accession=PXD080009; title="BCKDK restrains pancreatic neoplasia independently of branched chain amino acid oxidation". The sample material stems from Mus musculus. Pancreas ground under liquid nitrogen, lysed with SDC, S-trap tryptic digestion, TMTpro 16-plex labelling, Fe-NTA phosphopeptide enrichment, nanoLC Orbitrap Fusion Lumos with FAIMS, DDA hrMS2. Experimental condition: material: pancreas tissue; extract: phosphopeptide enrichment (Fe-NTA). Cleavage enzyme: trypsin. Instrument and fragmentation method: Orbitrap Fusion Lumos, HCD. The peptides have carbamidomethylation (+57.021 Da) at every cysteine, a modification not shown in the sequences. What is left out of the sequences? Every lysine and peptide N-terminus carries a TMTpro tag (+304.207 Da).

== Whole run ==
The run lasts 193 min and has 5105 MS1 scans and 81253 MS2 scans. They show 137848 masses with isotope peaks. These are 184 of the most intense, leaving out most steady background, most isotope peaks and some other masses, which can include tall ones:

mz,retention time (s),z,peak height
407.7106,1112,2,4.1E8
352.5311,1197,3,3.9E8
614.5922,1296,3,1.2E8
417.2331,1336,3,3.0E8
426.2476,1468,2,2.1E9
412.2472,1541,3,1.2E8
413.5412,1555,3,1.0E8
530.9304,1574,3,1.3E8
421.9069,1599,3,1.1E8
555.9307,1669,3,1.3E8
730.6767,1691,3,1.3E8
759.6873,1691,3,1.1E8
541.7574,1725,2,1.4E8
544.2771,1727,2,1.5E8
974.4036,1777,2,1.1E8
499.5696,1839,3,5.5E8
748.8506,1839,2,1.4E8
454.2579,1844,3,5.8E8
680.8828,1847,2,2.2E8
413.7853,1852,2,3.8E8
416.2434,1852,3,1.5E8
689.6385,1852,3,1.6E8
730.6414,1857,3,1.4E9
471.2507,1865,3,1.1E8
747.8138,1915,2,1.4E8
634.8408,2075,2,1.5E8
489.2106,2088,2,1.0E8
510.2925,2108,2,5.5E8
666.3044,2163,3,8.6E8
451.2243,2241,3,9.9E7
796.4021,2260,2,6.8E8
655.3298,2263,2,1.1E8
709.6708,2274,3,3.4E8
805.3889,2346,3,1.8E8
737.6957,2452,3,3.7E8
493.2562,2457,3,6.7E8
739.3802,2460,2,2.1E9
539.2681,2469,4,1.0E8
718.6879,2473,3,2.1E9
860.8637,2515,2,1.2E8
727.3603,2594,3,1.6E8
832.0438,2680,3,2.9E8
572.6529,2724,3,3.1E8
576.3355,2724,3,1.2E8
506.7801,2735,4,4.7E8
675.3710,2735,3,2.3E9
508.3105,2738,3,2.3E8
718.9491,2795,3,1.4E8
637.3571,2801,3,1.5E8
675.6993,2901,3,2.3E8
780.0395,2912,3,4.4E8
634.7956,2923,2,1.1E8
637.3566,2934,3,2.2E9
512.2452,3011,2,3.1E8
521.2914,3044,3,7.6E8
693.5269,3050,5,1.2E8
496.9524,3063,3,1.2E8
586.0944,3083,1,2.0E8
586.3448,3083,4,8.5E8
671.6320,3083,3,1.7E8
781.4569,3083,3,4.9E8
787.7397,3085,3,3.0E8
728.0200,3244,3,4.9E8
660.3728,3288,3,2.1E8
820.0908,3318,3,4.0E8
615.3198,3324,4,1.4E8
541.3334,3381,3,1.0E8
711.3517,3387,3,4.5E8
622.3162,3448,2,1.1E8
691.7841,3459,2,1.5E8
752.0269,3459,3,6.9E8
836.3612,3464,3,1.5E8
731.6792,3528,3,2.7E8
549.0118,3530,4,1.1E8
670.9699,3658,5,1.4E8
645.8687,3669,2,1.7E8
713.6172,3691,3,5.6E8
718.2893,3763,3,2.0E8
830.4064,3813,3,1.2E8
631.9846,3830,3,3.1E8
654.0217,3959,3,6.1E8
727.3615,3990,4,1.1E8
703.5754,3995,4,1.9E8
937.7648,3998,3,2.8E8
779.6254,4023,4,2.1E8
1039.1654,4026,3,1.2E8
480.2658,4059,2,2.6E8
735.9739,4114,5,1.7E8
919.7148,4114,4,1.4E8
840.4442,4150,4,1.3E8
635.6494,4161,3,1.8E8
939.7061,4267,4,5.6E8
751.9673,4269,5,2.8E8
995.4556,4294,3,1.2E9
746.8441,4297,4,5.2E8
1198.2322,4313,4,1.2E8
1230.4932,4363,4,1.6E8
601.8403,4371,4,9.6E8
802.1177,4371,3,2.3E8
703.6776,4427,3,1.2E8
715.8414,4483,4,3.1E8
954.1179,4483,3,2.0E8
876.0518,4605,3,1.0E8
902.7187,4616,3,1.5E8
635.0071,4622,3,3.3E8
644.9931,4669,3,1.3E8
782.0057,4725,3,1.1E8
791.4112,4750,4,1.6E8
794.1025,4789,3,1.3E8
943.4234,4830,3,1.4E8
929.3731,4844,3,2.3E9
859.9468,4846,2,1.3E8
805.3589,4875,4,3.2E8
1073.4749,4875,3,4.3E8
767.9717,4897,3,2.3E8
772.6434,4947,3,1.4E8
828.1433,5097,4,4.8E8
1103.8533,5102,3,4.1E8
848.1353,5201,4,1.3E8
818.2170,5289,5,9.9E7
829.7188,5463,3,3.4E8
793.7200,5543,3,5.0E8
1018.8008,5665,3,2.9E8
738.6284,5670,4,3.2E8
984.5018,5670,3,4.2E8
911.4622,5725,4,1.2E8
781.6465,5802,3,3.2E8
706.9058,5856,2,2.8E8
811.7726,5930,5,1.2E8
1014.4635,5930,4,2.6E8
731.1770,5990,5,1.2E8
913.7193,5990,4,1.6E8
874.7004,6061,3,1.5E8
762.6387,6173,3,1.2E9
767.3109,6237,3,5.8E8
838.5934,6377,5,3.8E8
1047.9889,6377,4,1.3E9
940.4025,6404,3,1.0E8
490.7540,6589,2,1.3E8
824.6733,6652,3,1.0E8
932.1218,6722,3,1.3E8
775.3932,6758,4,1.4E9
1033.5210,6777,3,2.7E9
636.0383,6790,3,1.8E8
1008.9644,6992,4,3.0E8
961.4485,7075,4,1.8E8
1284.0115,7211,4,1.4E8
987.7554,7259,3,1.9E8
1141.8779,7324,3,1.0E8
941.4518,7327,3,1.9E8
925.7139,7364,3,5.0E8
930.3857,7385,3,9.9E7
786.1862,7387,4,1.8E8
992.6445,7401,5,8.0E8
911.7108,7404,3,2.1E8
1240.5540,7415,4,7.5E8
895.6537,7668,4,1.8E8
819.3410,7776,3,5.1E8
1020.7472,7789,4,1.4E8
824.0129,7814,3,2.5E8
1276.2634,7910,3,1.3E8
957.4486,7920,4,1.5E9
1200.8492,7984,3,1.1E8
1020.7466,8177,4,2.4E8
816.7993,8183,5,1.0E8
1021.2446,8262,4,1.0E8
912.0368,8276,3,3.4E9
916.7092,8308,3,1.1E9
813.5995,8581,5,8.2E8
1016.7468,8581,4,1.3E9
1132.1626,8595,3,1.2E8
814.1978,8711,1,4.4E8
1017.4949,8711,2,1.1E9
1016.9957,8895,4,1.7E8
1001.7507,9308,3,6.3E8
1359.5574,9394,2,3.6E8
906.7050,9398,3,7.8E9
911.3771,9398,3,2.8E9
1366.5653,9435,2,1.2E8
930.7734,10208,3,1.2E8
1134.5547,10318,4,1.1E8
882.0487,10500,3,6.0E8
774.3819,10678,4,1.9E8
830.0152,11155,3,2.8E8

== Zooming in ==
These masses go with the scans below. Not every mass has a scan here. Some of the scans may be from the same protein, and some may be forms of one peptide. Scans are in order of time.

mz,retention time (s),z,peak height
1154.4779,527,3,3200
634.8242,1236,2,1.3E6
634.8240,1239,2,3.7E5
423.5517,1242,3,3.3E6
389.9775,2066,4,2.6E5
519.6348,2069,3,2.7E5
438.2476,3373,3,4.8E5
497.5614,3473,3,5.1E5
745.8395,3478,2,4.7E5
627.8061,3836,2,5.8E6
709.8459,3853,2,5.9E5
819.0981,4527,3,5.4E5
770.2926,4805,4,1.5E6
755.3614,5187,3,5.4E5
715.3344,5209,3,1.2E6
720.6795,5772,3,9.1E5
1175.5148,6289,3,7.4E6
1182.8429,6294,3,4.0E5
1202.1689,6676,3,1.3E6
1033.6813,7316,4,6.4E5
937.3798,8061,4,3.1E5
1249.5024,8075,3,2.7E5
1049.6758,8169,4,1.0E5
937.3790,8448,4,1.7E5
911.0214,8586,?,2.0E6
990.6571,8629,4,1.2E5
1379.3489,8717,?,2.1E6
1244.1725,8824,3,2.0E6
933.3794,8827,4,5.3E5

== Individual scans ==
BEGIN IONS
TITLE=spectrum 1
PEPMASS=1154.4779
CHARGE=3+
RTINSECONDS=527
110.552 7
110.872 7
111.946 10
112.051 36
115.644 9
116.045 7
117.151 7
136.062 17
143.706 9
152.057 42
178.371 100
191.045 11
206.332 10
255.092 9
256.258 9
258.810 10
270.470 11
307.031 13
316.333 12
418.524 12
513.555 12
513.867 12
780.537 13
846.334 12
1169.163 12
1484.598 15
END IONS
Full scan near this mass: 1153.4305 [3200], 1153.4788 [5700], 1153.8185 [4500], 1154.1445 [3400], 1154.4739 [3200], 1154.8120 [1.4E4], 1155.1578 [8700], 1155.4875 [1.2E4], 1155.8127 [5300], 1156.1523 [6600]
Fragment annotation: -
Peptide call: none found

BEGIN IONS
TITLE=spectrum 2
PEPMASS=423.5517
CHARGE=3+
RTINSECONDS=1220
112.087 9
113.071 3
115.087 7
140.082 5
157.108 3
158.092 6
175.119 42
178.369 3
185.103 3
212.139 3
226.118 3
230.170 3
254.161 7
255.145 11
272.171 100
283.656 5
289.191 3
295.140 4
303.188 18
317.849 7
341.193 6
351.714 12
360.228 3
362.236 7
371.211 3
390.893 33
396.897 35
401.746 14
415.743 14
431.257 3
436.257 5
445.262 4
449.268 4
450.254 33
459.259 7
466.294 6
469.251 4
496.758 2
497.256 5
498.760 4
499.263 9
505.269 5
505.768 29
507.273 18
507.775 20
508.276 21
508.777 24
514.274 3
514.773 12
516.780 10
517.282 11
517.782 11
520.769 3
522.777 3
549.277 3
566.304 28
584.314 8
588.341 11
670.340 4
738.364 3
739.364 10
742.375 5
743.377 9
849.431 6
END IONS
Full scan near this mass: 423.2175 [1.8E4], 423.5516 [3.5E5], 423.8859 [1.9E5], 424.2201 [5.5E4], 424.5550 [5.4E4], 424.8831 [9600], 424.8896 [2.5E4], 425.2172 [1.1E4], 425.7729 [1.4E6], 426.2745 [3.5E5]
Fragment annotation: 175.119 -> y(1), 272.171 -> y(2), 362.236 -> b(1), 449.268 -> b(2), 303.188 -> b(3)++, 351.714 -> b(4)++, 415.743 -> b(5)++, 157.108 -> y(1)-H2O, 158.092 -> y(1)-NH3, 254.161 -> y(2)-H2O, 255.145 -> y(2)-NH3, 341.193 -> y(3)-H3PO4, 469.251 -> y(4)-H3PO4, 566.304 -> y(5)-H3PO4, 283.656 -> y(5)-H3PO4++, 431.257 -> b(2)-H2O, 588.341 -> b(3)-NH3, 450.254 -> b(6)-H3PO4++, 390.893 -> precursor-H3PO4+++, 226.118 -> int. PQ, 112.087 -> imm. R-NH3
Peptide call: GSRPQS(ph)PR 99%
Protein: Apoptosis-stimulating of p53 protein 1 (Ppp1r13b, Q62415)

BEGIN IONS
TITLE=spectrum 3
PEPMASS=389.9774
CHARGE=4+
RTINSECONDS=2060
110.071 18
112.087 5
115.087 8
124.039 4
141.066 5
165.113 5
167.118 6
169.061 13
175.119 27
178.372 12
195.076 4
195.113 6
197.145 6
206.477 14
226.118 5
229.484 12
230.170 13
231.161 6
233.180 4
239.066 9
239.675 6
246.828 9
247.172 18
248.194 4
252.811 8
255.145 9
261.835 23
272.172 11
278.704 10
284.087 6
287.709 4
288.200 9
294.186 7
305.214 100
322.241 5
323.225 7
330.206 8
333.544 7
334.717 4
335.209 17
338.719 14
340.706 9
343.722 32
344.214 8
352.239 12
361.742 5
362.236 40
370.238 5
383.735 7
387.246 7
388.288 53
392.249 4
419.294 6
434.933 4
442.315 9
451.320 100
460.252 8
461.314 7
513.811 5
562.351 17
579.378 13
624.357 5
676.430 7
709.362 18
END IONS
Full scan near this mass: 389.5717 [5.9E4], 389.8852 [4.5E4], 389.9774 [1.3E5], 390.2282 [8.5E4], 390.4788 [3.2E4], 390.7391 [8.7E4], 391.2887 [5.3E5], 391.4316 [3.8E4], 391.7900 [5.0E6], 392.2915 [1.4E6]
Fragment annotation: 451.320 -> y(1), 579.378 -> y(2), 676.430 -> y(3), 338.719 -> y(3)++, 387.246 -> y(4)++, 461.314 -> b(1), 231.161 -> b(1)++, 206.477 -> b(2)+++, 562.351 -> y(2)-NH3, 330.206 -> y(3)-NH3++, 343.722 -> b(3)-H3PO4++, 392.249 -> b(4)-H3PO4++, 112.087 -> imm. R-NH3, 305.214 -> whole tag
Peptide call: RRS(ph)PPQK 99%
Protein: Gamma-taxilin (Txlng, Q8BHN1)

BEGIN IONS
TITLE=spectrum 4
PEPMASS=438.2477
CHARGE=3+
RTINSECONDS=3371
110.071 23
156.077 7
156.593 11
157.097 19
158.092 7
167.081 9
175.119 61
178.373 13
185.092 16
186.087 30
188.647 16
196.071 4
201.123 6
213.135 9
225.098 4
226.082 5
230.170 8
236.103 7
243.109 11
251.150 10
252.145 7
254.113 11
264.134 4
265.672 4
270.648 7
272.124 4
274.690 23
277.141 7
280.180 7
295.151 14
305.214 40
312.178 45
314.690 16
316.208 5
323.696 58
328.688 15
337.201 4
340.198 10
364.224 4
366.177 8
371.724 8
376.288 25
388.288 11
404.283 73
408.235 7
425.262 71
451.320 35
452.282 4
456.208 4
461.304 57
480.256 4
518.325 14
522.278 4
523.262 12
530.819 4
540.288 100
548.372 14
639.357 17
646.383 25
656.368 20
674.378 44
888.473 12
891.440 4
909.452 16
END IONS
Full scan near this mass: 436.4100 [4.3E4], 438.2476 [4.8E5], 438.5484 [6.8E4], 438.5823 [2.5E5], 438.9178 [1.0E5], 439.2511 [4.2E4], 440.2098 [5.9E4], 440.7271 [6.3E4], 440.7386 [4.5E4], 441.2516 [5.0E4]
Fragment annotation: 175.119 -> y(1), 312.178 -> y(2), 156.593 -> y(2)++, 425.262 -> y(3), 213.135 -> y(3)++, 540.288 -> y(4), 270.648 -> y(4)++, 639.357 -> y(5), 909.452 -> y(9), 404.283 -> b(1), 461.304 -> b(2), 518.325 -> b(3), 674.378 -> b(5), 888.473 -> b(7), 158.092 -> y(1)-NH3, 295.151 -> y(2)-NH3, 408.235 -> y(3)-NH3, 522.278 -> y(4)-H2O, 523.262 -> y(4)-NH3, 891.440 -> y(9)-H2O, 656.368 -> b(5)-H2O, 376.288 -> a(1), 646.383 -> a(5), 251.150 -> int. LH, 366.177 -> int. DLH, 110.071 -> imm. H, 305.214 -> whole tag
Peptide call: VGGS(-h2o)SVDLHR 50%; else VGGSS(-h2o)VDLHR 40%
Protein: Catenin delta-1 (Ctnnd1, P30999)

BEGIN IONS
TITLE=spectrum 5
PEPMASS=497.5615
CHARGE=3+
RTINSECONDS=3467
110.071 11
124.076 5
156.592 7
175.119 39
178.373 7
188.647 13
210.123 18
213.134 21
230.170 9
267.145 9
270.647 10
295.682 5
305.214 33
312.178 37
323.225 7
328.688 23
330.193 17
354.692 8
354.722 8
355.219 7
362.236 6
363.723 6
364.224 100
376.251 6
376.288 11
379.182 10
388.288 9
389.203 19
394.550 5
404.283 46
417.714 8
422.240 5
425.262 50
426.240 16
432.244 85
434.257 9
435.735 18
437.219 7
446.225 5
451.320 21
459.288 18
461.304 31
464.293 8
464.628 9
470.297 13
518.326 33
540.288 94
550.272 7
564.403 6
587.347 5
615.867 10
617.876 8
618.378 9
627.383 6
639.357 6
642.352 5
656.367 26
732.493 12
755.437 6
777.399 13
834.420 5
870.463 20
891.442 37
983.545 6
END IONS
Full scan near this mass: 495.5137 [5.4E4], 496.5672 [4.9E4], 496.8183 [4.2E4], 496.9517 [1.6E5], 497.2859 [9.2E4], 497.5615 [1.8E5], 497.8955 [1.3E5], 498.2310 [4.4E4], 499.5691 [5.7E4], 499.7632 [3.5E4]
Fragment annotation: 175.119 -> y(1), 312.178 -> y(2), 156.592 -> y(2)++, 425.262 -> y(3), 213.134 -> y(3)++, 540.288 -> y(4), 270.647 -> y(4)++, 639.357 -> y(5), 404.283 -> b(1), 461.304 -> b(2), 518.326 -> b(3), 354.692 -> y(6)-H3PO4++, 587.347 -> b(4)-H3PO4, 376.288 -> a(1), 110.071 -> imm. H, 305.214 -> whole tag
Peptide call: VGGS(ph)S(ph)VDLHR 99%
Protein: Catenin delta-1 (Ctnnd1, P30999)

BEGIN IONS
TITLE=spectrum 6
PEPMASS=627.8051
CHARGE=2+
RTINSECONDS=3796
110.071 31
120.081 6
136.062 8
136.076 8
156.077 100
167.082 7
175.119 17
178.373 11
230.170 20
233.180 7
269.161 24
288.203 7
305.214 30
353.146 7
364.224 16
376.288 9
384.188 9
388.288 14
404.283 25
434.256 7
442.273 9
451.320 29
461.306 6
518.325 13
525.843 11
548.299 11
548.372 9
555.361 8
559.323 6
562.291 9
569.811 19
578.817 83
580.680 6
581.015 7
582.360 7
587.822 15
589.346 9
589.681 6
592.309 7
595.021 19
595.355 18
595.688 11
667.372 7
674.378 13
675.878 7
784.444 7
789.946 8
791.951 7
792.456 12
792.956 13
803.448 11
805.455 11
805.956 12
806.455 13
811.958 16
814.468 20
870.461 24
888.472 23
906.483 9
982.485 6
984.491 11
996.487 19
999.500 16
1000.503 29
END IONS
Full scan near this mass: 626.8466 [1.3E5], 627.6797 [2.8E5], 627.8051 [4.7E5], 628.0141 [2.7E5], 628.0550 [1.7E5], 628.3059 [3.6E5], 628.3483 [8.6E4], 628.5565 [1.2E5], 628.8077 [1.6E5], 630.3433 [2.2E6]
Against scan 5, this peptide measures about 236.07 Da lighter. The peaks in common include scan 5's b(1), b(2) and b(3).
Fragment annotation: 156.077 -> y(1), 269.161 -> y(2), 384.188 -> y(3), 404.283 -> b(1), 461.306 -> b(2), 518.325 -> b(3), 674.378 -> b(5)-H3PO4, 888.472 -> b(7)-H3PO4, 376.288 -> a(1), 578.817 -> precursor-H3PO4++, 110.071 -> imm. H, 305.214 -> whole tag
Peptide call: VGGSS(ph)VDLH 60%; else VGGS(ph)SVDLH 40%
Protein: Catenin delta-1 (Ctnnd1, P30999)

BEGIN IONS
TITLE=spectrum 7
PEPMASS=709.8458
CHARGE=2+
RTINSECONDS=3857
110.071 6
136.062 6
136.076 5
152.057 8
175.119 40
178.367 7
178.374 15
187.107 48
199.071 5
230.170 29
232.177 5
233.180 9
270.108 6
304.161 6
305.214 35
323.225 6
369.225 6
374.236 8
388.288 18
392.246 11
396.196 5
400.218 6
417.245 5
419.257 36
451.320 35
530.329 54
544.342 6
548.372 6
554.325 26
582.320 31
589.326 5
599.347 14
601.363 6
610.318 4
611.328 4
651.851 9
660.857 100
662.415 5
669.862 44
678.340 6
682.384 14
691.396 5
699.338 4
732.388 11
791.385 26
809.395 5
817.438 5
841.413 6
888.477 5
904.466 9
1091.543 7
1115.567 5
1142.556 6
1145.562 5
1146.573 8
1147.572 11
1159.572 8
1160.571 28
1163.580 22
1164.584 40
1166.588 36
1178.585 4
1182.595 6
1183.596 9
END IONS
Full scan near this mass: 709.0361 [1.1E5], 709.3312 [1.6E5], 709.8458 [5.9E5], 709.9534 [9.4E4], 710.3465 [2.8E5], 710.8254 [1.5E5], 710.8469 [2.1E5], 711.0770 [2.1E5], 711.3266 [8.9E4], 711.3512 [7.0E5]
Fragment annotation: 175.119 -> y(1), 304.161 -> y(2), 417.245 -> y(3), 530.329 -> y(4), 732.388 -> y(6), 392.246 -> b(1), 400.218 -> y(3)-NH3, 589.326 -> b(3)-H3PO4, 791.385 -> b(5)-H3PO4, 904.466 -> b(6)-H3PO4, 660.857 -> precursor-H3PO4++, 305.214 -> whole tag
Peptide call: SQS(ph)SDLLER 90%; else S(ph)QSSDLLER 5%
Protein: Mitotic interactor and substrate of PLK1 (Misp, Q9D279)

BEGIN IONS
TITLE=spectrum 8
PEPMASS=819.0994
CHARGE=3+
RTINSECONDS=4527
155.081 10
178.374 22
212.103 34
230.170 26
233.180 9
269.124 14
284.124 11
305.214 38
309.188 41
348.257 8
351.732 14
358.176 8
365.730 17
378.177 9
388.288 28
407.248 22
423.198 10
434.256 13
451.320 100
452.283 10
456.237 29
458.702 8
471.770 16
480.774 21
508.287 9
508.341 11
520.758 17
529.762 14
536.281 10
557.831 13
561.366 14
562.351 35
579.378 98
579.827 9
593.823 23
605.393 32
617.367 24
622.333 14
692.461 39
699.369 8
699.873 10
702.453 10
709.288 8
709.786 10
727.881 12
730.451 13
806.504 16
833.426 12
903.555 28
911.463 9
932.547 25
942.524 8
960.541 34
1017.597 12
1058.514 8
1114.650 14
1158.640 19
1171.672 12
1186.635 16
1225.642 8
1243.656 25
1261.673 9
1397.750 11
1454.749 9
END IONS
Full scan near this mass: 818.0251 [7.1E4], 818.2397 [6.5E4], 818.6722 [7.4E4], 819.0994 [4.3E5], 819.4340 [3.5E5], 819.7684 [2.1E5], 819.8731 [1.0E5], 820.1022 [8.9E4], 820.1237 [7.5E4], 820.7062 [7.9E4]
Fragment annotation: 451.320 -> y(1), 579.378 -> y(2), 692.461 -> y(3), 806.504 -> y(4), 903.555 -> y(5), 452.283 -> y(5)++, 1017.597 -> y(7), 1114.650 -> y(8), 557.831 -> y(8)++, 1171.672 -> y(9), 358.176 -> b(3)++, 1058.514 -> b(6), 529.762 -> b(6)++, 561.366 -> y(2)-H2O, 562.351 -> y(2)-NH3, 617.367 -> b(3)-H3PO4, 309.188 -> b(3)-H3PO4++, 730.451 -> b(4)-H3PO4, 365.730 -> b(4)-H3PO4++, 911.463 -> b(5)-H2O, 456.237 -> b(5)-H2O++, 960.541 -> b(6)-H3PO4, 480.774 -> b(6)-H3PO4++, 520.758 -> b(6)-H2O++, 1186.635 -> b(8)-H3PO4, 593.823 -> b(8)-H3PO4++, 1243.656 -> b(9)-H3PO4, 622.333 -> b(9)-H3PO4++, 699.369 -> b(11)-H3PO4++, 1454.749 -> b(12)-H3PO4, 727.881 -> b(12)-H3PO4++, 833.426 -> b(14)-H3PO4++, 155.081 -> int. GP, 212.103 -> int. PN, 269.124 -> int. GPN, 284.124 -> int. PEG, 423.198 -> int. PGGPN, 536.281 -> int. PGGPNI, 305.214 -> whole tag, 699.873 -> b(11)-H3PO4++ M+1
Peptide call: RSS(ph)ITEPEGPGGPNIQK 75%; else RS(ph)SITEPEGPGGPNIQK 20%
Protein: Apoptosis-stimulating of p53 protein 1 (Ppp1r13b, Q62415)

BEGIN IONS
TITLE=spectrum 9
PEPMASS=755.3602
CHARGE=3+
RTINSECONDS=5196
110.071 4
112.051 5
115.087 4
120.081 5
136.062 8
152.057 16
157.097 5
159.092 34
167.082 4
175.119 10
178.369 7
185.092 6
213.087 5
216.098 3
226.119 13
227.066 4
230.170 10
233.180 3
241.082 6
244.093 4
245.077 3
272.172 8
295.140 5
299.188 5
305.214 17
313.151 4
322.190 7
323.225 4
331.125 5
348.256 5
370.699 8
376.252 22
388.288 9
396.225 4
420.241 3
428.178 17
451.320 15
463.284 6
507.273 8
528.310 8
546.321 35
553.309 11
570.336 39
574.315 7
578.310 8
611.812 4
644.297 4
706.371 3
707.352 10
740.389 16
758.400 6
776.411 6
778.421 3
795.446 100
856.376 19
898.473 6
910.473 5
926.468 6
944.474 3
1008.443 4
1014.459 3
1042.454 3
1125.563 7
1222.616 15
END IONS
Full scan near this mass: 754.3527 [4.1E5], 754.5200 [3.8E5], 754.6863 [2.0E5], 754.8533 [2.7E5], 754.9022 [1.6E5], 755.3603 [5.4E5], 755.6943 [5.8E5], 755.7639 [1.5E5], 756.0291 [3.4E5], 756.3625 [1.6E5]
Fragment annotation: 175.119 -> y(1), 570.336 -> y(5), 795.446 -> y(7), 910.473 -> y(8), 1125.563 -> y(10), 1222.616 -> y(11), 611.812 -> y(11)++, 376.252 -> b(1), 463.284 -> b(2), 644.297 -> b(3), 856.376 -> b(5), 1042.454 -> b(6), 553.309 -> y(5)-NH3, 778.421 -> y(7)-NH3, 546.321 -> b(3)-H3PO4, 758.400 -> b(5)-H3PO4, 944.474 -> b(6)-H3PO4, 348.256 -> a(1), 1014.459 -> a(6), 157.097 -> int. PS-CO, 167.082 -> int. PS-H2O, 185.092 -> int. PS, 213.087 -> int. PD, 216.098 -> int. SQ, 226.119 -> int. PQ, 244.093 -> int. QD, 295.140 -> int. PSQ-H2O, 313.151 -> int. PSQ, 331.125 -> int. SQD, 396.225 -> int. QPGL, 428.178 -> int. PSQD, 159.092 -> imm. W, 305.214 -> whole tag
Peptide call: AST(ph)PDWPSQDPQPGLQR 98%
Protein: Mitotic interactor and substrate of PLK1 (Misp, Q9D279)

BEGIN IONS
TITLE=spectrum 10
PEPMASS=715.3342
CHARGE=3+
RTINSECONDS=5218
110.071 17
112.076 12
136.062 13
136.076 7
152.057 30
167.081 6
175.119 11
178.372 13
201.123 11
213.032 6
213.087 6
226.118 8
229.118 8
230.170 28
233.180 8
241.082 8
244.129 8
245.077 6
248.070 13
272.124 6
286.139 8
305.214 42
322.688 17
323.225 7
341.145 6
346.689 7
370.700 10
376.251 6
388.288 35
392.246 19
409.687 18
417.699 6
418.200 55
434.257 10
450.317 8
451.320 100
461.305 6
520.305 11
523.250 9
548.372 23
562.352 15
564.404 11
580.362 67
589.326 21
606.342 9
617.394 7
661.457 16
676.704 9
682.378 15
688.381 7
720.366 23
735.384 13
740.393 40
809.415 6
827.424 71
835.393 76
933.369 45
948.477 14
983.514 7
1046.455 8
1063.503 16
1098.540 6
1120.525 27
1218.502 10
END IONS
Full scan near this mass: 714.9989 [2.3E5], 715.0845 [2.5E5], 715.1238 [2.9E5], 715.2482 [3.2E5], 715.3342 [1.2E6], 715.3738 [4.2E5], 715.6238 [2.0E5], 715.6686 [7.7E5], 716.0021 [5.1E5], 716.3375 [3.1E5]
Fragment annotation: 451.320 -> y(1), 580.362 -> y(2), 740.393 -> y(3), 370.700 -> y(3)++, 827.424 -> y(4), 983.514 -> y(6), 1098.540 -> y(7), 392.246 -> b(1), 520.305 -> b(2), 933.369 -> b(5), 1046.455 -> b(6), 1218.502 -> b(8), 562.352 -> y(2)-H2O, 809.415 -> y(4)-H2O, 589.326 -> b(3)-H3PO4, 720.366 -> b(4)-H3PO4, 835.393 -> b(5)-H3PO4, 948.477 -> b(6)-H3PO4, 1063.503 -> b(7)-H3PO4, 1120.525 -> b(8)-H3PO4, 201.123 -> int. DI-CO, 226.118 -> int. GVS-H2O, 229.118 -> int. DI, 244.129 -> int. GVS, 248.070 -> int. SC, 272.124 -> int. DGV, 286.139 -> int. IDG, 305.214 -> whole tag
Peptide call: SQS(ph)MDIDGVSCEK 99%
Protein: Ubiquitin conjugation factor E4 B (Ube4b, Q9ES00)

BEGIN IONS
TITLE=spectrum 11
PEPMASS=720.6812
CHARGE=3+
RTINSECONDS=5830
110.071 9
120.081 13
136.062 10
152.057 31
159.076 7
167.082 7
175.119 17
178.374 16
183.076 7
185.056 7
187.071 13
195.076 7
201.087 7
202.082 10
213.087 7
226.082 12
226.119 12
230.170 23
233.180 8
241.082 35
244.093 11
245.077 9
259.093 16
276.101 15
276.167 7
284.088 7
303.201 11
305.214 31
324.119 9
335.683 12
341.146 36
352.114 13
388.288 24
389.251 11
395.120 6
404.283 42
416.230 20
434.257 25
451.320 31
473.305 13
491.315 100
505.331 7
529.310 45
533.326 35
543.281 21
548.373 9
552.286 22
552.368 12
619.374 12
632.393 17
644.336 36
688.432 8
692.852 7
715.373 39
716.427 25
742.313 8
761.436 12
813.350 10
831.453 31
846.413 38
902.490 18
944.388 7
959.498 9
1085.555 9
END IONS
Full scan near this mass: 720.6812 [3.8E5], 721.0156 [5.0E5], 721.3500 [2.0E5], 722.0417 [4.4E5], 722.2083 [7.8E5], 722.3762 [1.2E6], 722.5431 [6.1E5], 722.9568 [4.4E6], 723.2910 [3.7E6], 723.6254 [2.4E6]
Fragment annotation: 175.119 -> y(1), 276.167 -> y(2), 389.251 -> y(3), 742.313 -> y(6), 813.350 -> y(7), 944.388 -> y(8), 404.283 -> b(1), 491.315 -> b(2), 716.427 -> b(4), 831.453 -> b(5), 902.490 -> b(6), 529.310 -> y(5)-H3PO4, 644.336 -> y(6)-H3PO4, 715.373 -> y(7)-H3PO4, 846.413 -> y(8)-H3PO4, 959.498 -> y(9)-H3PO4, 473.305 -> b(2)-H2O, 1085.555 -> b(8)-H2O, 688.432 -> a(4), 159.076 -> int. DA-CO, 187.071 -> int. DA, 202.082 -> int. NS, 226.119 -> int. PQ, 244.093 -> int. QD, 341.146 -> int. PQD, 305.214 -> whole tag
Peptide call: VSPQDANSLMAN(deam)GT(ph)LTR 90%
Protein: Catenin delta-1 (Ctnnd1, P30999)

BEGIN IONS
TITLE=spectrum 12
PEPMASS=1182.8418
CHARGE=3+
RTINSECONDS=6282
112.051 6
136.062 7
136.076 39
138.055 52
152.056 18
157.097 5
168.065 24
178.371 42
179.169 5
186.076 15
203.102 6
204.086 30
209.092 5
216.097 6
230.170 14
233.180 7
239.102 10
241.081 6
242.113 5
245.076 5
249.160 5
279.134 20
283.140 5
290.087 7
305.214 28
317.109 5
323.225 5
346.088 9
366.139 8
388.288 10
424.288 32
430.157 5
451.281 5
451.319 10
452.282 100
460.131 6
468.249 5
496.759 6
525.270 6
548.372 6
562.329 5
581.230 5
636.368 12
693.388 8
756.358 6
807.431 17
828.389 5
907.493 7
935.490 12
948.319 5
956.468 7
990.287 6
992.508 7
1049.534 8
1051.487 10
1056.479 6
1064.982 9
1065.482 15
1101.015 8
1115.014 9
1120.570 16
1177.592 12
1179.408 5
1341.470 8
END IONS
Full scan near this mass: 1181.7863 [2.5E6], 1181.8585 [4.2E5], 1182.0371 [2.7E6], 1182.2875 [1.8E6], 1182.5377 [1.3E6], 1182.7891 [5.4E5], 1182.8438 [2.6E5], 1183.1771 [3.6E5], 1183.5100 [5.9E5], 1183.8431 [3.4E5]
Fragment annotation: 239.102 -> y(2), 948.319 -> y(8), 1341.470 -> y(11), 452.282 -> b(1), 636.368 -> b(3), 693.388 -> b(4), 807.431 -> b(5), 935.490 -> b(6), 992.508 -> b(7), 1049.534 -> b(8), 1120.570 -> b(9), 1177.592 -> b(10), 424.288 -> a(1), 907.493 -> a(6), 216.097 -> int. GGT, 242.113 -> int. PSG, 283.140 -> int. GAGP, 346.088 -> int. DDD, 460.131 -> int. NDDD, 136.076 -> imm. Y, 305.214 -> whole tag
Peptide call: FPSGNQGGAGPSQGSGGGTGGSVYTEDNDDDLYG, carrying a sodium ion in place of a proton (+21.982 Da) at an undetermined site 40%
Protein: Transitional endoplasmic reticulum ATPase (Vcp, Q01853), if the peptide is right

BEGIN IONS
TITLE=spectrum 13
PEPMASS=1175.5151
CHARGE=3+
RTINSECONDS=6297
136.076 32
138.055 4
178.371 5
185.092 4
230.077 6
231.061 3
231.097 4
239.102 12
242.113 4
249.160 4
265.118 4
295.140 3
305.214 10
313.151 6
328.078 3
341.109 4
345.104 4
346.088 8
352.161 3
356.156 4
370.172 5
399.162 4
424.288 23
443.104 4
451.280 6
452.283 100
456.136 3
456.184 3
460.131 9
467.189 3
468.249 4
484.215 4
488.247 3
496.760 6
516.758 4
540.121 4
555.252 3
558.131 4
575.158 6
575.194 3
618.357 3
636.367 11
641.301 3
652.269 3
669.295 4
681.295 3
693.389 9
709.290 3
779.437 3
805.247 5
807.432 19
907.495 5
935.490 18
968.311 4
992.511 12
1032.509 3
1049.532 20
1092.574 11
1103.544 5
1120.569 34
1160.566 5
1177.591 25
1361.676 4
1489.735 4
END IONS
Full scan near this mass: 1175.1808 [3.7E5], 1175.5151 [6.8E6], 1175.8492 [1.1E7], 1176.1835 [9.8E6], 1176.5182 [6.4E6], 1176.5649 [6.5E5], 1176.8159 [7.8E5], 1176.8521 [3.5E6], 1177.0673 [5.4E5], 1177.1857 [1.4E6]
Fragment annotation: 239.102 -> y(2), 452.283 -> b(1), 636.367 -> b(3), 693.389 -> b(4), 807.432 -> b(5), 935.490 -> b(6), 992.511 -> b(7), 1049.532 -> b(8), 1120.569 -> b(9), 1177.591 -> b(10), 1361.676 -> b(12), 1489.735 -> b(13), 618.357 -> b(3)-H2O, 1032.509 -> b(8)-NH3, 1103.544 -> b(9)-NH3, 1160.566 -> b(10)-NH3, 424.288 -> a(1), 779.437 -> a(5), 907.495 -> a(6), 1092.574 -> a(9), 185.092 -> int. PS, 230.077 -> int. DN, 231.061 -> int. DD, 231.097 -> int. TE, 242.113 -> int. PSG, 265.118 -> int. YT, 295.140 -> int. PSQ-H2O, 313.151 -> int. PSQ, 345.104 -> int. DND, 346.088 -> int. DDD, 356.156 -> int. PSGN, 370.172 -> int. GPSQ, 460.131 -> int. DNDD, 484.215 -> int. PSGNQ, 136.076 -> imm. Y, 305.214 -> whole tag
Peptide call: FPSGNQGGAGPSQGSGGGTGGSVYTEDNDDDLYG 90%
Protein: Transitional endoplasmic reticulum ATPase (Vcp, Q01853)

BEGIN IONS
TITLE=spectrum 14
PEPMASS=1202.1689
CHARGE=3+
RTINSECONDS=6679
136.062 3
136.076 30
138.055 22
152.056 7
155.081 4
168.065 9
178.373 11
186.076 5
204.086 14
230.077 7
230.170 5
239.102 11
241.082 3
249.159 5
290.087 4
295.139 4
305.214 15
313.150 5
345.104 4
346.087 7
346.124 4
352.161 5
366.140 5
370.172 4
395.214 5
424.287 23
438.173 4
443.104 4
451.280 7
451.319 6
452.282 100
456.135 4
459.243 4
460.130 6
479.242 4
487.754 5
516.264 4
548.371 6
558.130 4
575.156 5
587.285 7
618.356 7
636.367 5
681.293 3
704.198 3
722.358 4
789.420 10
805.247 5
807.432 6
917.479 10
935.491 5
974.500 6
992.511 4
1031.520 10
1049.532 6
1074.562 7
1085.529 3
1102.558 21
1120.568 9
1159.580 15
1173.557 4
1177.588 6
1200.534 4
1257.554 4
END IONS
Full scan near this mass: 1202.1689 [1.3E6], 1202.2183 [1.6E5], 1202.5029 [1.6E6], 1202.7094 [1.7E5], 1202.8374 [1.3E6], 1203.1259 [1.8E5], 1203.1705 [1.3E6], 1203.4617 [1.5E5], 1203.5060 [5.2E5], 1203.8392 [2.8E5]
Compared with scan 13, the neutral mass is about 79.96 Da heavier. The peaks in common include that scan's b(1) and y(2). Shifted by that mass: scan 13's b(9) to 1200.534, b(10) to 1257.554.
Fragment annotation: 239.102 -> y(2), 452.282 -> b(1), 1200.534 -> b(9), 1257.554 -> b(10), 618.356 -> b(3)-H3PO4, 789.420 -> b(5)-H3PO4, 917.479 -> b(6)-H3PO4, 974.500 -> b(7)-H3PO4, 1031.520 -> b(8)-H3PO4, 1102.558 -> b(9)-H3PO4, 1159.580 -> b(10)-H3PO4, 424.287 -> a(1), 155.081 -> int. GP, 230.077 -> int. DN, 295.139 -> int. PSQ-H2O, 313.150 -> int. PSQ, 345.104 -> int. DND, 346.087 -> int. DDD, 346.124 -> int. TED, 370.172 -> int. GPSQ, 460.130 -> int. DNDD, 136.076 -> imm. Y, 305.214 -> whole tag
Peptide call: FPS(ph)GNQGGAGPSQGSGGGTGGSVYTEDNDDDLYG 90%
Protein: Transitional endoplasmic reticulum ATPase (Vcp, Q01853)

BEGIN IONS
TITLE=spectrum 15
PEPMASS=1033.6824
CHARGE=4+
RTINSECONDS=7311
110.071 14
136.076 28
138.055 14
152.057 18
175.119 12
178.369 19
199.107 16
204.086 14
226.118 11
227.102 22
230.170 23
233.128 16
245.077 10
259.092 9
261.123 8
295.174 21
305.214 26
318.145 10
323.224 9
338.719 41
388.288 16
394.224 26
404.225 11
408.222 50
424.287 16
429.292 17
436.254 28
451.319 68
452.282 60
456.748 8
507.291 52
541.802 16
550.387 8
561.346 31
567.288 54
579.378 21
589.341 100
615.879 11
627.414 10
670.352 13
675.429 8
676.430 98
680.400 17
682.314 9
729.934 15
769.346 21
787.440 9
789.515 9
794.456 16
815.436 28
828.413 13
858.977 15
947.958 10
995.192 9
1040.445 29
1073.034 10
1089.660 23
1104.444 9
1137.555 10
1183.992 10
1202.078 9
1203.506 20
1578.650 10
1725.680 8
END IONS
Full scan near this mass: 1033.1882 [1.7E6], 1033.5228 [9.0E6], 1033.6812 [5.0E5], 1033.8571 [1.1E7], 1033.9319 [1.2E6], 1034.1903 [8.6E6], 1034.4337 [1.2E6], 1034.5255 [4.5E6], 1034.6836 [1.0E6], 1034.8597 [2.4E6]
Fragment annotation: 175.119 -> y(1), 404.225 -> y(4), 567.288 -> y(5), 682.314 -> y(6), 769.346 -> y(7), 1104.444 -> y(10), 1725.680 -> y(15), 452.282 -> b(1), 589.341 -> b(2), 295.174 -> b(2)++, 815.436 -> b(4), 408.222 -> b(4)++, 456.748 -> b(5)++, 1040.445 -> y(10)-CH4SO, 1203.506 -> y(11)-CH4SO, 424.287 -> a(1), 561.346 -> a(2), 787.440 -> a(4), 318.145 -> int. PYG, 110.071 -> imm. H, 136.076 -> imm. Y, 305.214 -> whole tag
Peptide call: FHPEPYGLEDDQRS(ph)MGYDDLDYGM(ox)MSDYGTAR 25%; else FHPEPYGLEDDQRS(ph)MGYDDLDYGMM(ox)SDYGTAR 25%; else FHPEPY(ph)GLEDDQRSMGYDDLDYGM(ox)MSDYGTAR 15%; else FHPEPYGLEDDQRSMGY(ph)DDLDYGM(ox)MSDYGTAR 15%
Protein: Catenin delta-1 (Ctnnd1, P30999), if the peptide is right

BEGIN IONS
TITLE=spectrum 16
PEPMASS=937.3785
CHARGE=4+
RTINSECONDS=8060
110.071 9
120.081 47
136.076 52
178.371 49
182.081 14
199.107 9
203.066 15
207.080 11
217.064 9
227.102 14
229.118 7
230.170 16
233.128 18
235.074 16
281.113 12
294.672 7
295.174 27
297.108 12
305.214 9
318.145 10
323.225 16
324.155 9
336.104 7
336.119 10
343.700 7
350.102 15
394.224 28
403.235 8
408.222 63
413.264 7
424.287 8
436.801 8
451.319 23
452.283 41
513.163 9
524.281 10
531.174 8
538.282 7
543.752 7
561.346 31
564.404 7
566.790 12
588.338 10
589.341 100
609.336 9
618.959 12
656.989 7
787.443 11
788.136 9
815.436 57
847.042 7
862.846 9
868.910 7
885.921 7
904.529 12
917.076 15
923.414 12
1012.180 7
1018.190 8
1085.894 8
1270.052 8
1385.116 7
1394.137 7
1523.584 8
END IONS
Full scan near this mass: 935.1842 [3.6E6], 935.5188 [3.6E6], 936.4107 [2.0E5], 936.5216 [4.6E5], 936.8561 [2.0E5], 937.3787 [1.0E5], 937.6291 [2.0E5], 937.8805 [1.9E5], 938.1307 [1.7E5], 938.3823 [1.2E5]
Fragment annotation: 182.081 -> y(1), 297.108 -> y(2), 531.174 -> y(4), 452.283 -> b(1), 589.341 -> b(2), 295.174 -> b(2)++, 343.700 -> b(3)++, 815.436 -> b(4), 408.222 -> b(4)++, 538.282 -> b(6)++, 566.790 -> b(7)++, 513.163 -> y(4)-H2O, 1270.052 -> b(19)-H3PO4++, 424.287 -> a(1), 561.346 -> a(2), 787.443 -> a(4), 199.107 -> int. PE-CO, 203.066 -> int. SD, 207.080 -> int. M(ox)S-CO, 217.064 -> int. M(ox)S-H2O, 227.102 -> int. PE, 229.118 -> int. DL, 235.074 -> int. M(ox)S, 318.145 -> int. PYG, 324.155 -> int. PEP, 336.104 -> int. GMM(ox), 336.119 -> int. GYD, 350.102 -> int. M(ox)SD, 110.071 -> imm. H, 120.081 -> imm. F, 136.076 -> imm. Y, 305.214 -> whole tag
Peptide call: FHPEPYGLEDDQRS(ph)MGYDDLDYGMM(ox)SDY 60%; else FHPEPYGLEDDQRSMGY(ph)DDLDYGMM(ox)SDY 10%; else FHPEPYGLEDDQRSMGYDDLDY(ph)GMM(ox)SDY 5%; else FHPEPYGLEDDQRSMGYDDLDYGMM(ox)S(ph)DY 5%
Protein: Catenin delta-1 (Ctnnd1, P30999)

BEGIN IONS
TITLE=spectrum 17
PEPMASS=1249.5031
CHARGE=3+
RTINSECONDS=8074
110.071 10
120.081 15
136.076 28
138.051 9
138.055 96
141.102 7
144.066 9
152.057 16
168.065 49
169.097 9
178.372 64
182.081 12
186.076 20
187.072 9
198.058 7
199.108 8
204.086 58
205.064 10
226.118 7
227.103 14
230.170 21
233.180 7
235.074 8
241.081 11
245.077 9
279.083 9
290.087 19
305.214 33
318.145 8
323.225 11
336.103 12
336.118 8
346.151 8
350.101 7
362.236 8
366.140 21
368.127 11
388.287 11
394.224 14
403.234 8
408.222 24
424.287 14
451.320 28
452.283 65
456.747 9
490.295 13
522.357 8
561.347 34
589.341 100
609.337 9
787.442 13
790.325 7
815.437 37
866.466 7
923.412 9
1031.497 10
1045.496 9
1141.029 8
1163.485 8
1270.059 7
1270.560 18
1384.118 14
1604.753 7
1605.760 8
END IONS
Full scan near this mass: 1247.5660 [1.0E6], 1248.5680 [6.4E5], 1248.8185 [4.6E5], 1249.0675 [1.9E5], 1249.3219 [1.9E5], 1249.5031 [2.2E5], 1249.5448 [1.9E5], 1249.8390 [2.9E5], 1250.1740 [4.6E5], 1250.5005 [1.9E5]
Fragment annotation: 182.081 -> y(1), 452.283 -> b(1), 589.341 -> b(2), 815.437 -> b(4), 408.222 -> b(4)++, 456.747 -> b(5)++, 1604.753 -> b(11), 1270.059 -> b(19)-H3PO4++, 1384.118 -> b(21)-H3PO4++, 424.287 -> a(1), 561.347 -> a(2), 787.442 -> a(4), 318.145 -> int. PYG, 336.103 -> int. GMM(ox), 336.118 -> int. GYD, 350.101 -> int. M(ox)SD, 110.071 -> imm. H, 120.081 -> imm. F, 136.076 -> imm. Y, 305.214 -> whole tag, 1270.560 -> b(19)-H3PO4++ M+1, 1605.760 -> b(11) M+1
Peptide call: FHPEPYGLEDDQRS(ph)MGYDDLDYGMM(ox)SDY 45%; else FHPEPYGLEDDQRS(ph)MGYDDLDYGM(ox)MSDY 35%
Protein: Catenin delta-1 (Ctnnd1, P30999)

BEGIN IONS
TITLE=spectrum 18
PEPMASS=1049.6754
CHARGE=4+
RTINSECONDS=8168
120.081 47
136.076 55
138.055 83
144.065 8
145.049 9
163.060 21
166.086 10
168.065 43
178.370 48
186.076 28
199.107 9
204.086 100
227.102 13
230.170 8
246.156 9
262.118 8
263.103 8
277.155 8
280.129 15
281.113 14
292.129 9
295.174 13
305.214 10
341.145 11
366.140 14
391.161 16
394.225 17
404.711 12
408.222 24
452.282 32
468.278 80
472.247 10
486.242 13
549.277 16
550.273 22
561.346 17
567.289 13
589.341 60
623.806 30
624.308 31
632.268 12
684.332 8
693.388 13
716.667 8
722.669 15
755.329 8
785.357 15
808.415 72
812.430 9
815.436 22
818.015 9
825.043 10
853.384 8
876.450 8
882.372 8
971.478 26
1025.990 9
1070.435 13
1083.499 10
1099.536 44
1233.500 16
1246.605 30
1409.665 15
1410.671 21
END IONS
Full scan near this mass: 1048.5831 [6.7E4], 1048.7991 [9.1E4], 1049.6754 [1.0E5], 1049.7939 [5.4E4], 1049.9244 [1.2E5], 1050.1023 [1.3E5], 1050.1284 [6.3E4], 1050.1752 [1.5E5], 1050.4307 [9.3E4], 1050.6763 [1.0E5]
Fragment annotation: 246.156 -> y(2), 567.289 -> y(5), 452.282 -> b(1), 589.341 -> b(2), 295.174 -> b(2)++, 815.436 -> b(4), 408.222 -> b(4)++, 785.357 -> b(10)++, 549.277 -> y(5)-H2O, 882.372 -> y(8)-H3PO4, 1070.435 -> y(10)-H3PO4, 1233.500 -> y(11)-H3PO4, 561.346 -> a(2), 120.081 -> imm. F, 136.076 -> imm. Y, 305.214 -> whole tag
Peptide call: FHPEPY(ph)GLEDDQRSMGYDDLDYGMMS(ph)DYGTAR 50%; else FHPEPYGLEDDQRS(ph)MGYDDLDYGMMS(ph)DYGTAR 20%; else FHPEPY(ph)GLEDDQRSMGYDDLDYGMMSDYGT(ph)AR 10%; else FHPEPYGLEDDQRSMGY(ph)DDLDYGMMS(ph)DYGTAR 5%
Protein: Catenin delta-1 (Ctnnd1, P30999)

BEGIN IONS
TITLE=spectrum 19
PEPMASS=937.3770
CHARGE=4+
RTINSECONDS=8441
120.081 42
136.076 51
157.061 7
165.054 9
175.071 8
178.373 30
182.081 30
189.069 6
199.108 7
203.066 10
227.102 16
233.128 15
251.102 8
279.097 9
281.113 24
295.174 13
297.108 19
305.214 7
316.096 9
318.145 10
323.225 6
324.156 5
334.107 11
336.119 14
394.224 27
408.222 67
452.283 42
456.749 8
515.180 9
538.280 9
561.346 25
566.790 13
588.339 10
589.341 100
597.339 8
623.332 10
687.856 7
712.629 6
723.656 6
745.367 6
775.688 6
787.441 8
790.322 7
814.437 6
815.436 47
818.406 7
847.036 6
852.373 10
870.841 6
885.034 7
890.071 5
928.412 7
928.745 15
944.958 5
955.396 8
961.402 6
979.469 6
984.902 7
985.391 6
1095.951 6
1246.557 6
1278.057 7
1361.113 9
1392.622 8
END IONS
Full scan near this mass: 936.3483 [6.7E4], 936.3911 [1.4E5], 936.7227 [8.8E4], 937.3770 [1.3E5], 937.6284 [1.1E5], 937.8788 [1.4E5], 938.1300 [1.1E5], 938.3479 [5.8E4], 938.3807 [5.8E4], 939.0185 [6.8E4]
Fragment annotation: 182.081 -> y(1), 297.108 -> y(2), 515.180 -> y(4), 452.283 -> b(1), 589.341 -> b(2), 295.174 -> b(2)++, 815.436 -> b(4), 408.222 -> b(4)++, 456.749 -> b(5)++, 538.280 -> b(6)++, 566.790 -> b(7)++, 623.332 -> b(8)++, 687.856 -> b(9)++, 745.367 -> b(10)++, 944.958 -> b(13)++, 885.034 -> b(19)+++, 279.097 -> y(2)-H2O, 979.469 -> b(14)-H3PO4++, 1278.057 -> b(19)-H3PO4++, 561.346 -> a(2), 787.441 -> a(4), 175.071 -> int. SD-CO, 189.069 -> int. GM, 199.108 -> int. PE-CO, 203.066 -> int. SD, 227.102 -> int. PE, 316.096 -> int. MSD-H2O, 318.145 -> int. PYG, 324.156 -> int. PEP, 334.107 -> int. MSD, 336.119 -> int. GYD, 120.081 -> imm. F, 136.076 -> imm. Y, 305.214 -> whole tag
Peptide call: FHPEPYGLEDDQRS(ph)M(ox)GYDDLDYGMMSDY 75%; else FHPEPYGLEDDQRS(ph)MGYDDLDYGM(ox)MSDY 20%
Protein: Catenin delta-1 (Ctnnd1, P30999)

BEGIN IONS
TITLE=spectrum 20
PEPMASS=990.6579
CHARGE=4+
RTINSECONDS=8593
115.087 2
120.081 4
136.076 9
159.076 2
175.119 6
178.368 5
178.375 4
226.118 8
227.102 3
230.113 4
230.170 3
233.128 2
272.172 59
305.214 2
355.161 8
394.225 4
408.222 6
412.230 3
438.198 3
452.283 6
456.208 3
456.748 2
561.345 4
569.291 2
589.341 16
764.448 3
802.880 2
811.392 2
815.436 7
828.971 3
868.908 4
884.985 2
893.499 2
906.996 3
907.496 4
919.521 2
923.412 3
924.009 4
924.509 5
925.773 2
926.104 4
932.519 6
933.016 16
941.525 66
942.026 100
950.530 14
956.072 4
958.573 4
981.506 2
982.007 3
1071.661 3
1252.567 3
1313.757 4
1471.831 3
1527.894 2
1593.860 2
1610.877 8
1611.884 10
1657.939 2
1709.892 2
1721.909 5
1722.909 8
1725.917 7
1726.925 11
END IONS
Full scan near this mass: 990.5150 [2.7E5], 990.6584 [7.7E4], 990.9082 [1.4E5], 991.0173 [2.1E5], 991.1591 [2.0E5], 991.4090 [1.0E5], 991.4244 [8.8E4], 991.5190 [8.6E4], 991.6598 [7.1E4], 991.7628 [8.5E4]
Fragment annotation: 452.283 -> b(1), 589.341 -> b(2), 815.436 -> b(4), 408.222 -> b(4)++, 456.748 -> b(5)++, 802.880 -> b(11)++, 230.113 -> y(3)-H2O, 561.345 -> a(2), 120.081 -> imm. F, 136.076 -> imm. Y, 305.214 -> whole tag
Peptide call: FHPEPYGLEDDQRSMGYDDLDYGMMS(ph)DYGTA 15%; else FHPEPYGLEDDQRS(ph)MGYDDLDYGMMSDYGTA 10%; else FHPEPYGLEDDQRSMGYDDLDY(ph)GMMSDYGTA 10%; else FHPEPYGLEDDQRSMGY(ph)DDLDYGMMSDYGTA 10%
Protein: Catenin delta-1 (Ctnnd1, P30999), if the peptide is right

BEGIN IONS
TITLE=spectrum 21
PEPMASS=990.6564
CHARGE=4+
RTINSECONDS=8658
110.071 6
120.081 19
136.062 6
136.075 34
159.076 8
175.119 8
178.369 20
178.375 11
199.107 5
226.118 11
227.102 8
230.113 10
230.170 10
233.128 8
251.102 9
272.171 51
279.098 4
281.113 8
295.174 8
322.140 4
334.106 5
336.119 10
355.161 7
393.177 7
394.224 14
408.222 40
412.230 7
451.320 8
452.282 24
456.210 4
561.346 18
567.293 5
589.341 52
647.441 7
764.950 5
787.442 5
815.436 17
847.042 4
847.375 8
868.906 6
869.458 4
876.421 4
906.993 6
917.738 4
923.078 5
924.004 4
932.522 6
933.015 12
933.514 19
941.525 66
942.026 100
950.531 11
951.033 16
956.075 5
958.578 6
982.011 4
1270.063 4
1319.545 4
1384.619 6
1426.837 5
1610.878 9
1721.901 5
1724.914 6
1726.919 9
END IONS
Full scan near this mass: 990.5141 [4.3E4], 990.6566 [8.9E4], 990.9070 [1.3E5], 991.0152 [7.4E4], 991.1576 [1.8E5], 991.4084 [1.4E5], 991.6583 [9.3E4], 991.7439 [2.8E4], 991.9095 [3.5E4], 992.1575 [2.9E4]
Fragment annotation: 452.282 -> b(1), 589.341 -> b(2), 295.174 -> b(2)++, 815.436 -> b(4), 408.222 -> b(4)++, 230.113 -> y(3)-H2O, 393.177 -> y(4)-H2O, 1270.063 -> b(19)-H3PO4++, 561.346 -> a(2), 787.442 -> a(4), 322.140 -> int. YGT, 334.106 -> int. MSD, 336.119 -> int. GYD, 110.071 -> imm. H, 120.081 -> imm. F, 136.075 -> imm. Y
Peptide call: FHPEPYGLEDDQRS(ph)MGYDDLDYGMMSDYGTA 30%; else FHPEPYGLEDDQRSMGYDDLDYGMMS(ph)DYGTA 10%; else FHPEPYGLEDDQRSMGYDDLDYGMMSDYGT(ph)A 5%
Protein: Catenin delta-1 (Ctnnd1, P30999), if the peptide is right

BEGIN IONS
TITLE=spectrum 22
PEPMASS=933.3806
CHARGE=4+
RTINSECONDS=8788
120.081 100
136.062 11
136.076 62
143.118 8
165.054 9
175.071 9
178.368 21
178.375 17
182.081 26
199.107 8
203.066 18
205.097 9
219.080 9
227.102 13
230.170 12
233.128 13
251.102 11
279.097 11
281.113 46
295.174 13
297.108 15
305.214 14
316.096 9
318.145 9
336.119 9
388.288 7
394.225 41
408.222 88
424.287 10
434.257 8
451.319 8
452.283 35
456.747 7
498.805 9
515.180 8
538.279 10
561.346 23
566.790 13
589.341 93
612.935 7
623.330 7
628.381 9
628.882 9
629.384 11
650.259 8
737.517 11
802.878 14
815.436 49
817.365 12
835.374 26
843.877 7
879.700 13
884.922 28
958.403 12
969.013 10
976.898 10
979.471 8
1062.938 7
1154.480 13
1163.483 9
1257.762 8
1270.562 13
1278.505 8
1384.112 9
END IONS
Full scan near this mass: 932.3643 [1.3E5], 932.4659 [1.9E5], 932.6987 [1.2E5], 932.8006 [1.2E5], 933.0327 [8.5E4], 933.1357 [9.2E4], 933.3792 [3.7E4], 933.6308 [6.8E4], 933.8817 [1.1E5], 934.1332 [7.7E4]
Fragment annotation: 182.081 -> y(1), 297.108 -> y(2), 515.180 -> y(4), 452.283 -> b(1), 589.341 -> b(2), 295.174 -> b(2)++, 815.436 -> b(4), 408.222 -> b(4)++, 456.747 -> b(5)++, 538.279 -> b(6)++, 566.790 -> b(7)++, 623.330 -> b(8)++, 802.878 -> b(11)++, 879.700 -> b(19)+++, 279.097 -> y(2)-H2O, 979.471 -> b(14)-H3PO4++, 1384.112 -> b(21)-H3PO4++, 424.287 -> a(1), 561.346 -> a(2), 175.071 -> int. SD-CO, 199.107 -> int. PE-CO, 203.066 -> int. SD, 219.080 -> int. MS, 227.102 -> int. PE, 318.145 -> int. PYG, 336.119 -> int. GYD, 120.081 -> imm. F, 136.076 -> imm. Y, 305.214 -> whole tag
Peptide call: FHPEPYGLEDDQRS(ph)MGYDDLDYGMMSDY 90%
Protein: Catenin delta-1 (Ctnnd1, P30999)

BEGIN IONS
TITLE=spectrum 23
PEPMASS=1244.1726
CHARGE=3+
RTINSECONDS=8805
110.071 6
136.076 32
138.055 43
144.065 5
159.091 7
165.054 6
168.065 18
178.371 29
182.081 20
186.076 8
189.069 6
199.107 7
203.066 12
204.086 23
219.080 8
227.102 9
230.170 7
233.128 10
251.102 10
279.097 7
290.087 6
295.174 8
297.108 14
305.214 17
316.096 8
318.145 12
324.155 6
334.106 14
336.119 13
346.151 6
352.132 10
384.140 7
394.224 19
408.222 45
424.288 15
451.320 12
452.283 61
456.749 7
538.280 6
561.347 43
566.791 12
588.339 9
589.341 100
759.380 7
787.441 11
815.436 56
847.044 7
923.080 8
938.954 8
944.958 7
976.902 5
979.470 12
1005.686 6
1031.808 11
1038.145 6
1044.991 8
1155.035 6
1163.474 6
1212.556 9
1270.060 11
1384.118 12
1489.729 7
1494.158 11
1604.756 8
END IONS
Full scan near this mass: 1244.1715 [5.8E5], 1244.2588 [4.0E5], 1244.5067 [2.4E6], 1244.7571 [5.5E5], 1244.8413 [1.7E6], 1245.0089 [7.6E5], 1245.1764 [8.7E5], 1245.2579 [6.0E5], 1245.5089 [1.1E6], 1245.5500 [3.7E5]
The same neutral mass as scan 22, in a different charge state and at about the same time. Shared peaks include scan 22's b(2)++, b(4), b(4)++, b(5)++, b(6)++, b(7)++, y(1) and y(2).
Fragment annotation: 182.081 -> y(1), 297.108 -> y(2), 384.140 -> y(3), 452.283 -> b(1), 589.341 -> b(2), 295.174 -> b(2)++, 815.436 -> b(4), 408.222 -> b(4)++, 456.749 -> b(5)++, 538.280 -> b(6)++, 566.791 -> b(7)++, 1489.729 -> b(10), 1604.756 -> b(11), 944.958 -> b(13)++, 279.097 -> y(2)-H2O, 979.470 -> b(14)-H3PO4++, 1044.991 -> b(15)-H3PO4++, 1155.035 -> b(17)-H3PO4++, 1212.556 -> b(18)-H3PO4++, 1270.060 -> b(19)-H3PO4++, 1384.118 -> b(21)-H3PO4++, 1494.158 -> b(23)-H3PO4++, 424.288 -> a(1), 561.347 -> a(2), 787.441 -> a(4), 189.069 -> int. MG, 199.107 -> int. PE-CO, 203.066 -> int. SD, 219.080 -> int. MS, 227.102 -> int. PE, 316.096 -> int. MSD-H2O, 318.145 -> int. PYG, 324.155 -> int. PEP, 334.106 -> int. MSD, 336.119 -> int. GYD, 352.132 -> int. MGY, 110.071 -> imm. H, 136.076 -> imm. Y, 305.214 -> whole tag
Peptide call: FHPEPYGLEDDQRS(ph)MGYDDLDYGMMSDY 99%
Protein: Catenin delta-1 (Ctnnd1, P30999)

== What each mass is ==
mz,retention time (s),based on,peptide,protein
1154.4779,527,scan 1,unknown,-
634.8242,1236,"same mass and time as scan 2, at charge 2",GSRPQS(ph)PR,Ppp1r13b
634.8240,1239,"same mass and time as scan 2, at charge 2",GSRPQS(ph)PR,Ppp1r13b
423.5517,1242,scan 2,GSRPQS(ph)PR,Ppp1r13b
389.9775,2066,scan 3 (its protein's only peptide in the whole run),RRS(ph)PPQK,Txlng (rests on one peptide)
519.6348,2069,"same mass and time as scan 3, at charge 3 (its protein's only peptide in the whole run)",RRS(ph)PPQK,Txlng (rests on one peptide)
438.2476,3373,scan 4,VGGS(-h2o)SVDLHR (site uncertain),Ctnnd1
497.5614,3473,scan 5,VGGS(ph)S(ph)VDLHR,Ctnnd1
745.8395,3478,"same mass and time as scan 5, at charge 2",VGGS(ph)S(ph)VDLHR,Ctnnd1
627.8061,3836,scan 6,VGGSS(ph)VDLH (site uncertain),Ctnnd1
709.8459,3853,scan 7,SQS(ph)SDLLER (site uncertain),Misp
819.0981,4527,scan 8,RSS(ph)ITEPEGPGGPNIQK (site uncertain),Ppp1r13b
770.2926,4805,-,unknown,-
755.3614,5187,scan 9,AST(ph)PDWPSQDPQPGLQR,Misp
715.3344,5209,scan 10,SQS(ph)MDIDGVSCEK,Ube4b
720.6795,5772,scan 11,VSPQDANSLMAN(deam)GT(ph)LTR,Ctnnd1
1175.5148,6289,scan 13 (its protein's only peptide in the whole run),FPSGNQGGAGPSQGSGGGTGGSVYTEDNDDDLYG,Vcp (rests on one peptide)
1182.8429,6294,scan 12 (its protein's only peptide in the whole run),"FPSGNQGGAGPSQGSGGGTGGSVYTEDNDDDLYG plus a sodium ion in place of a proton (+21.982 Da), site not determined (only a guess)","Vcp, if the peptide is right (rests on one peptide)"
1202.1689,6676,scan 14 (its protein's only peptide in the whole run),FPS(ph)GNQGGAGPSQGSGGGTGGSVYTEDNDDDLYG,Vcp (rests on one peptide)
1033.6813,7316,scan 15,FHPEPYGLEDDQRS(ph)MGYDDLDYGM(ox)MSDYGTAR (only a guess),"Ctnnd1, if the peptide is right"
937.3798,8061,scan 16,FHPEPYGLEDDQRS(ph)MGYDDLDYGMM(ox)SDY (site uncertain),Ctnnd1
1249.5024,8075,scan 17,FHPEPYGLEDDQRS(ph)MGYDDLDYGMM(ox)SDY (site uncertain),Ctnnd1
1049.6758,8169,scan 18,FHPEPY(ph)GLEDDQRSMGYDDLDYGMMS(ph)DYGTAR (site uncertain),Ctnnd1
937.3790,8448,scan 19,FHPEPYGLEDDQRS(ph)M(ox)GYDDLDYGMMSDY (site uncertain),Ctnnd1
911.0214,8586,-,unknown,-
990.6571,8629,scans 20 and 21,FHPEPYGLEDDQRS(ph)MGYDDLDYGMMSDYGTA (only a guess),"Ctnnd1, if the peptide is right"
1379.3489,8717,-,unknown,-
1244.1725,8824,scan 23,FHPEPYGLEDDQRS(ph)MGYDDLDYGMMSDY,Ctnnd1
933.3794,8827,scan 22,FHPEPYGLEDDQRS(ph)MGYDDLDYGMMSDY,Ctnnd1

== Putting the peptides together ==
- Scans 2 and 8: 2 peptides of Apoptosis-stimulating of p53 protein 1 (Ppp1r13b, Q62415). These scans cover residues 559-566 and 706-722 of its 1087 residues.
- Scans 4, 5, 6, 11, 16, 17, 18, 19, 22 and 23: 5 peptides of Catenin delta-1 (Ctnnd1, P30999). These scans cover residues 46-62 and 265-306 of its 938 residues. Scans 15, 20 and 21 may belong here too.
- Scans 7 and 9: 2 peptides of Mitotic interactor and substrate of PLK1 (Misp, Q9D279). These scans cover residues 345-361 and 507-515 of its 648 residues.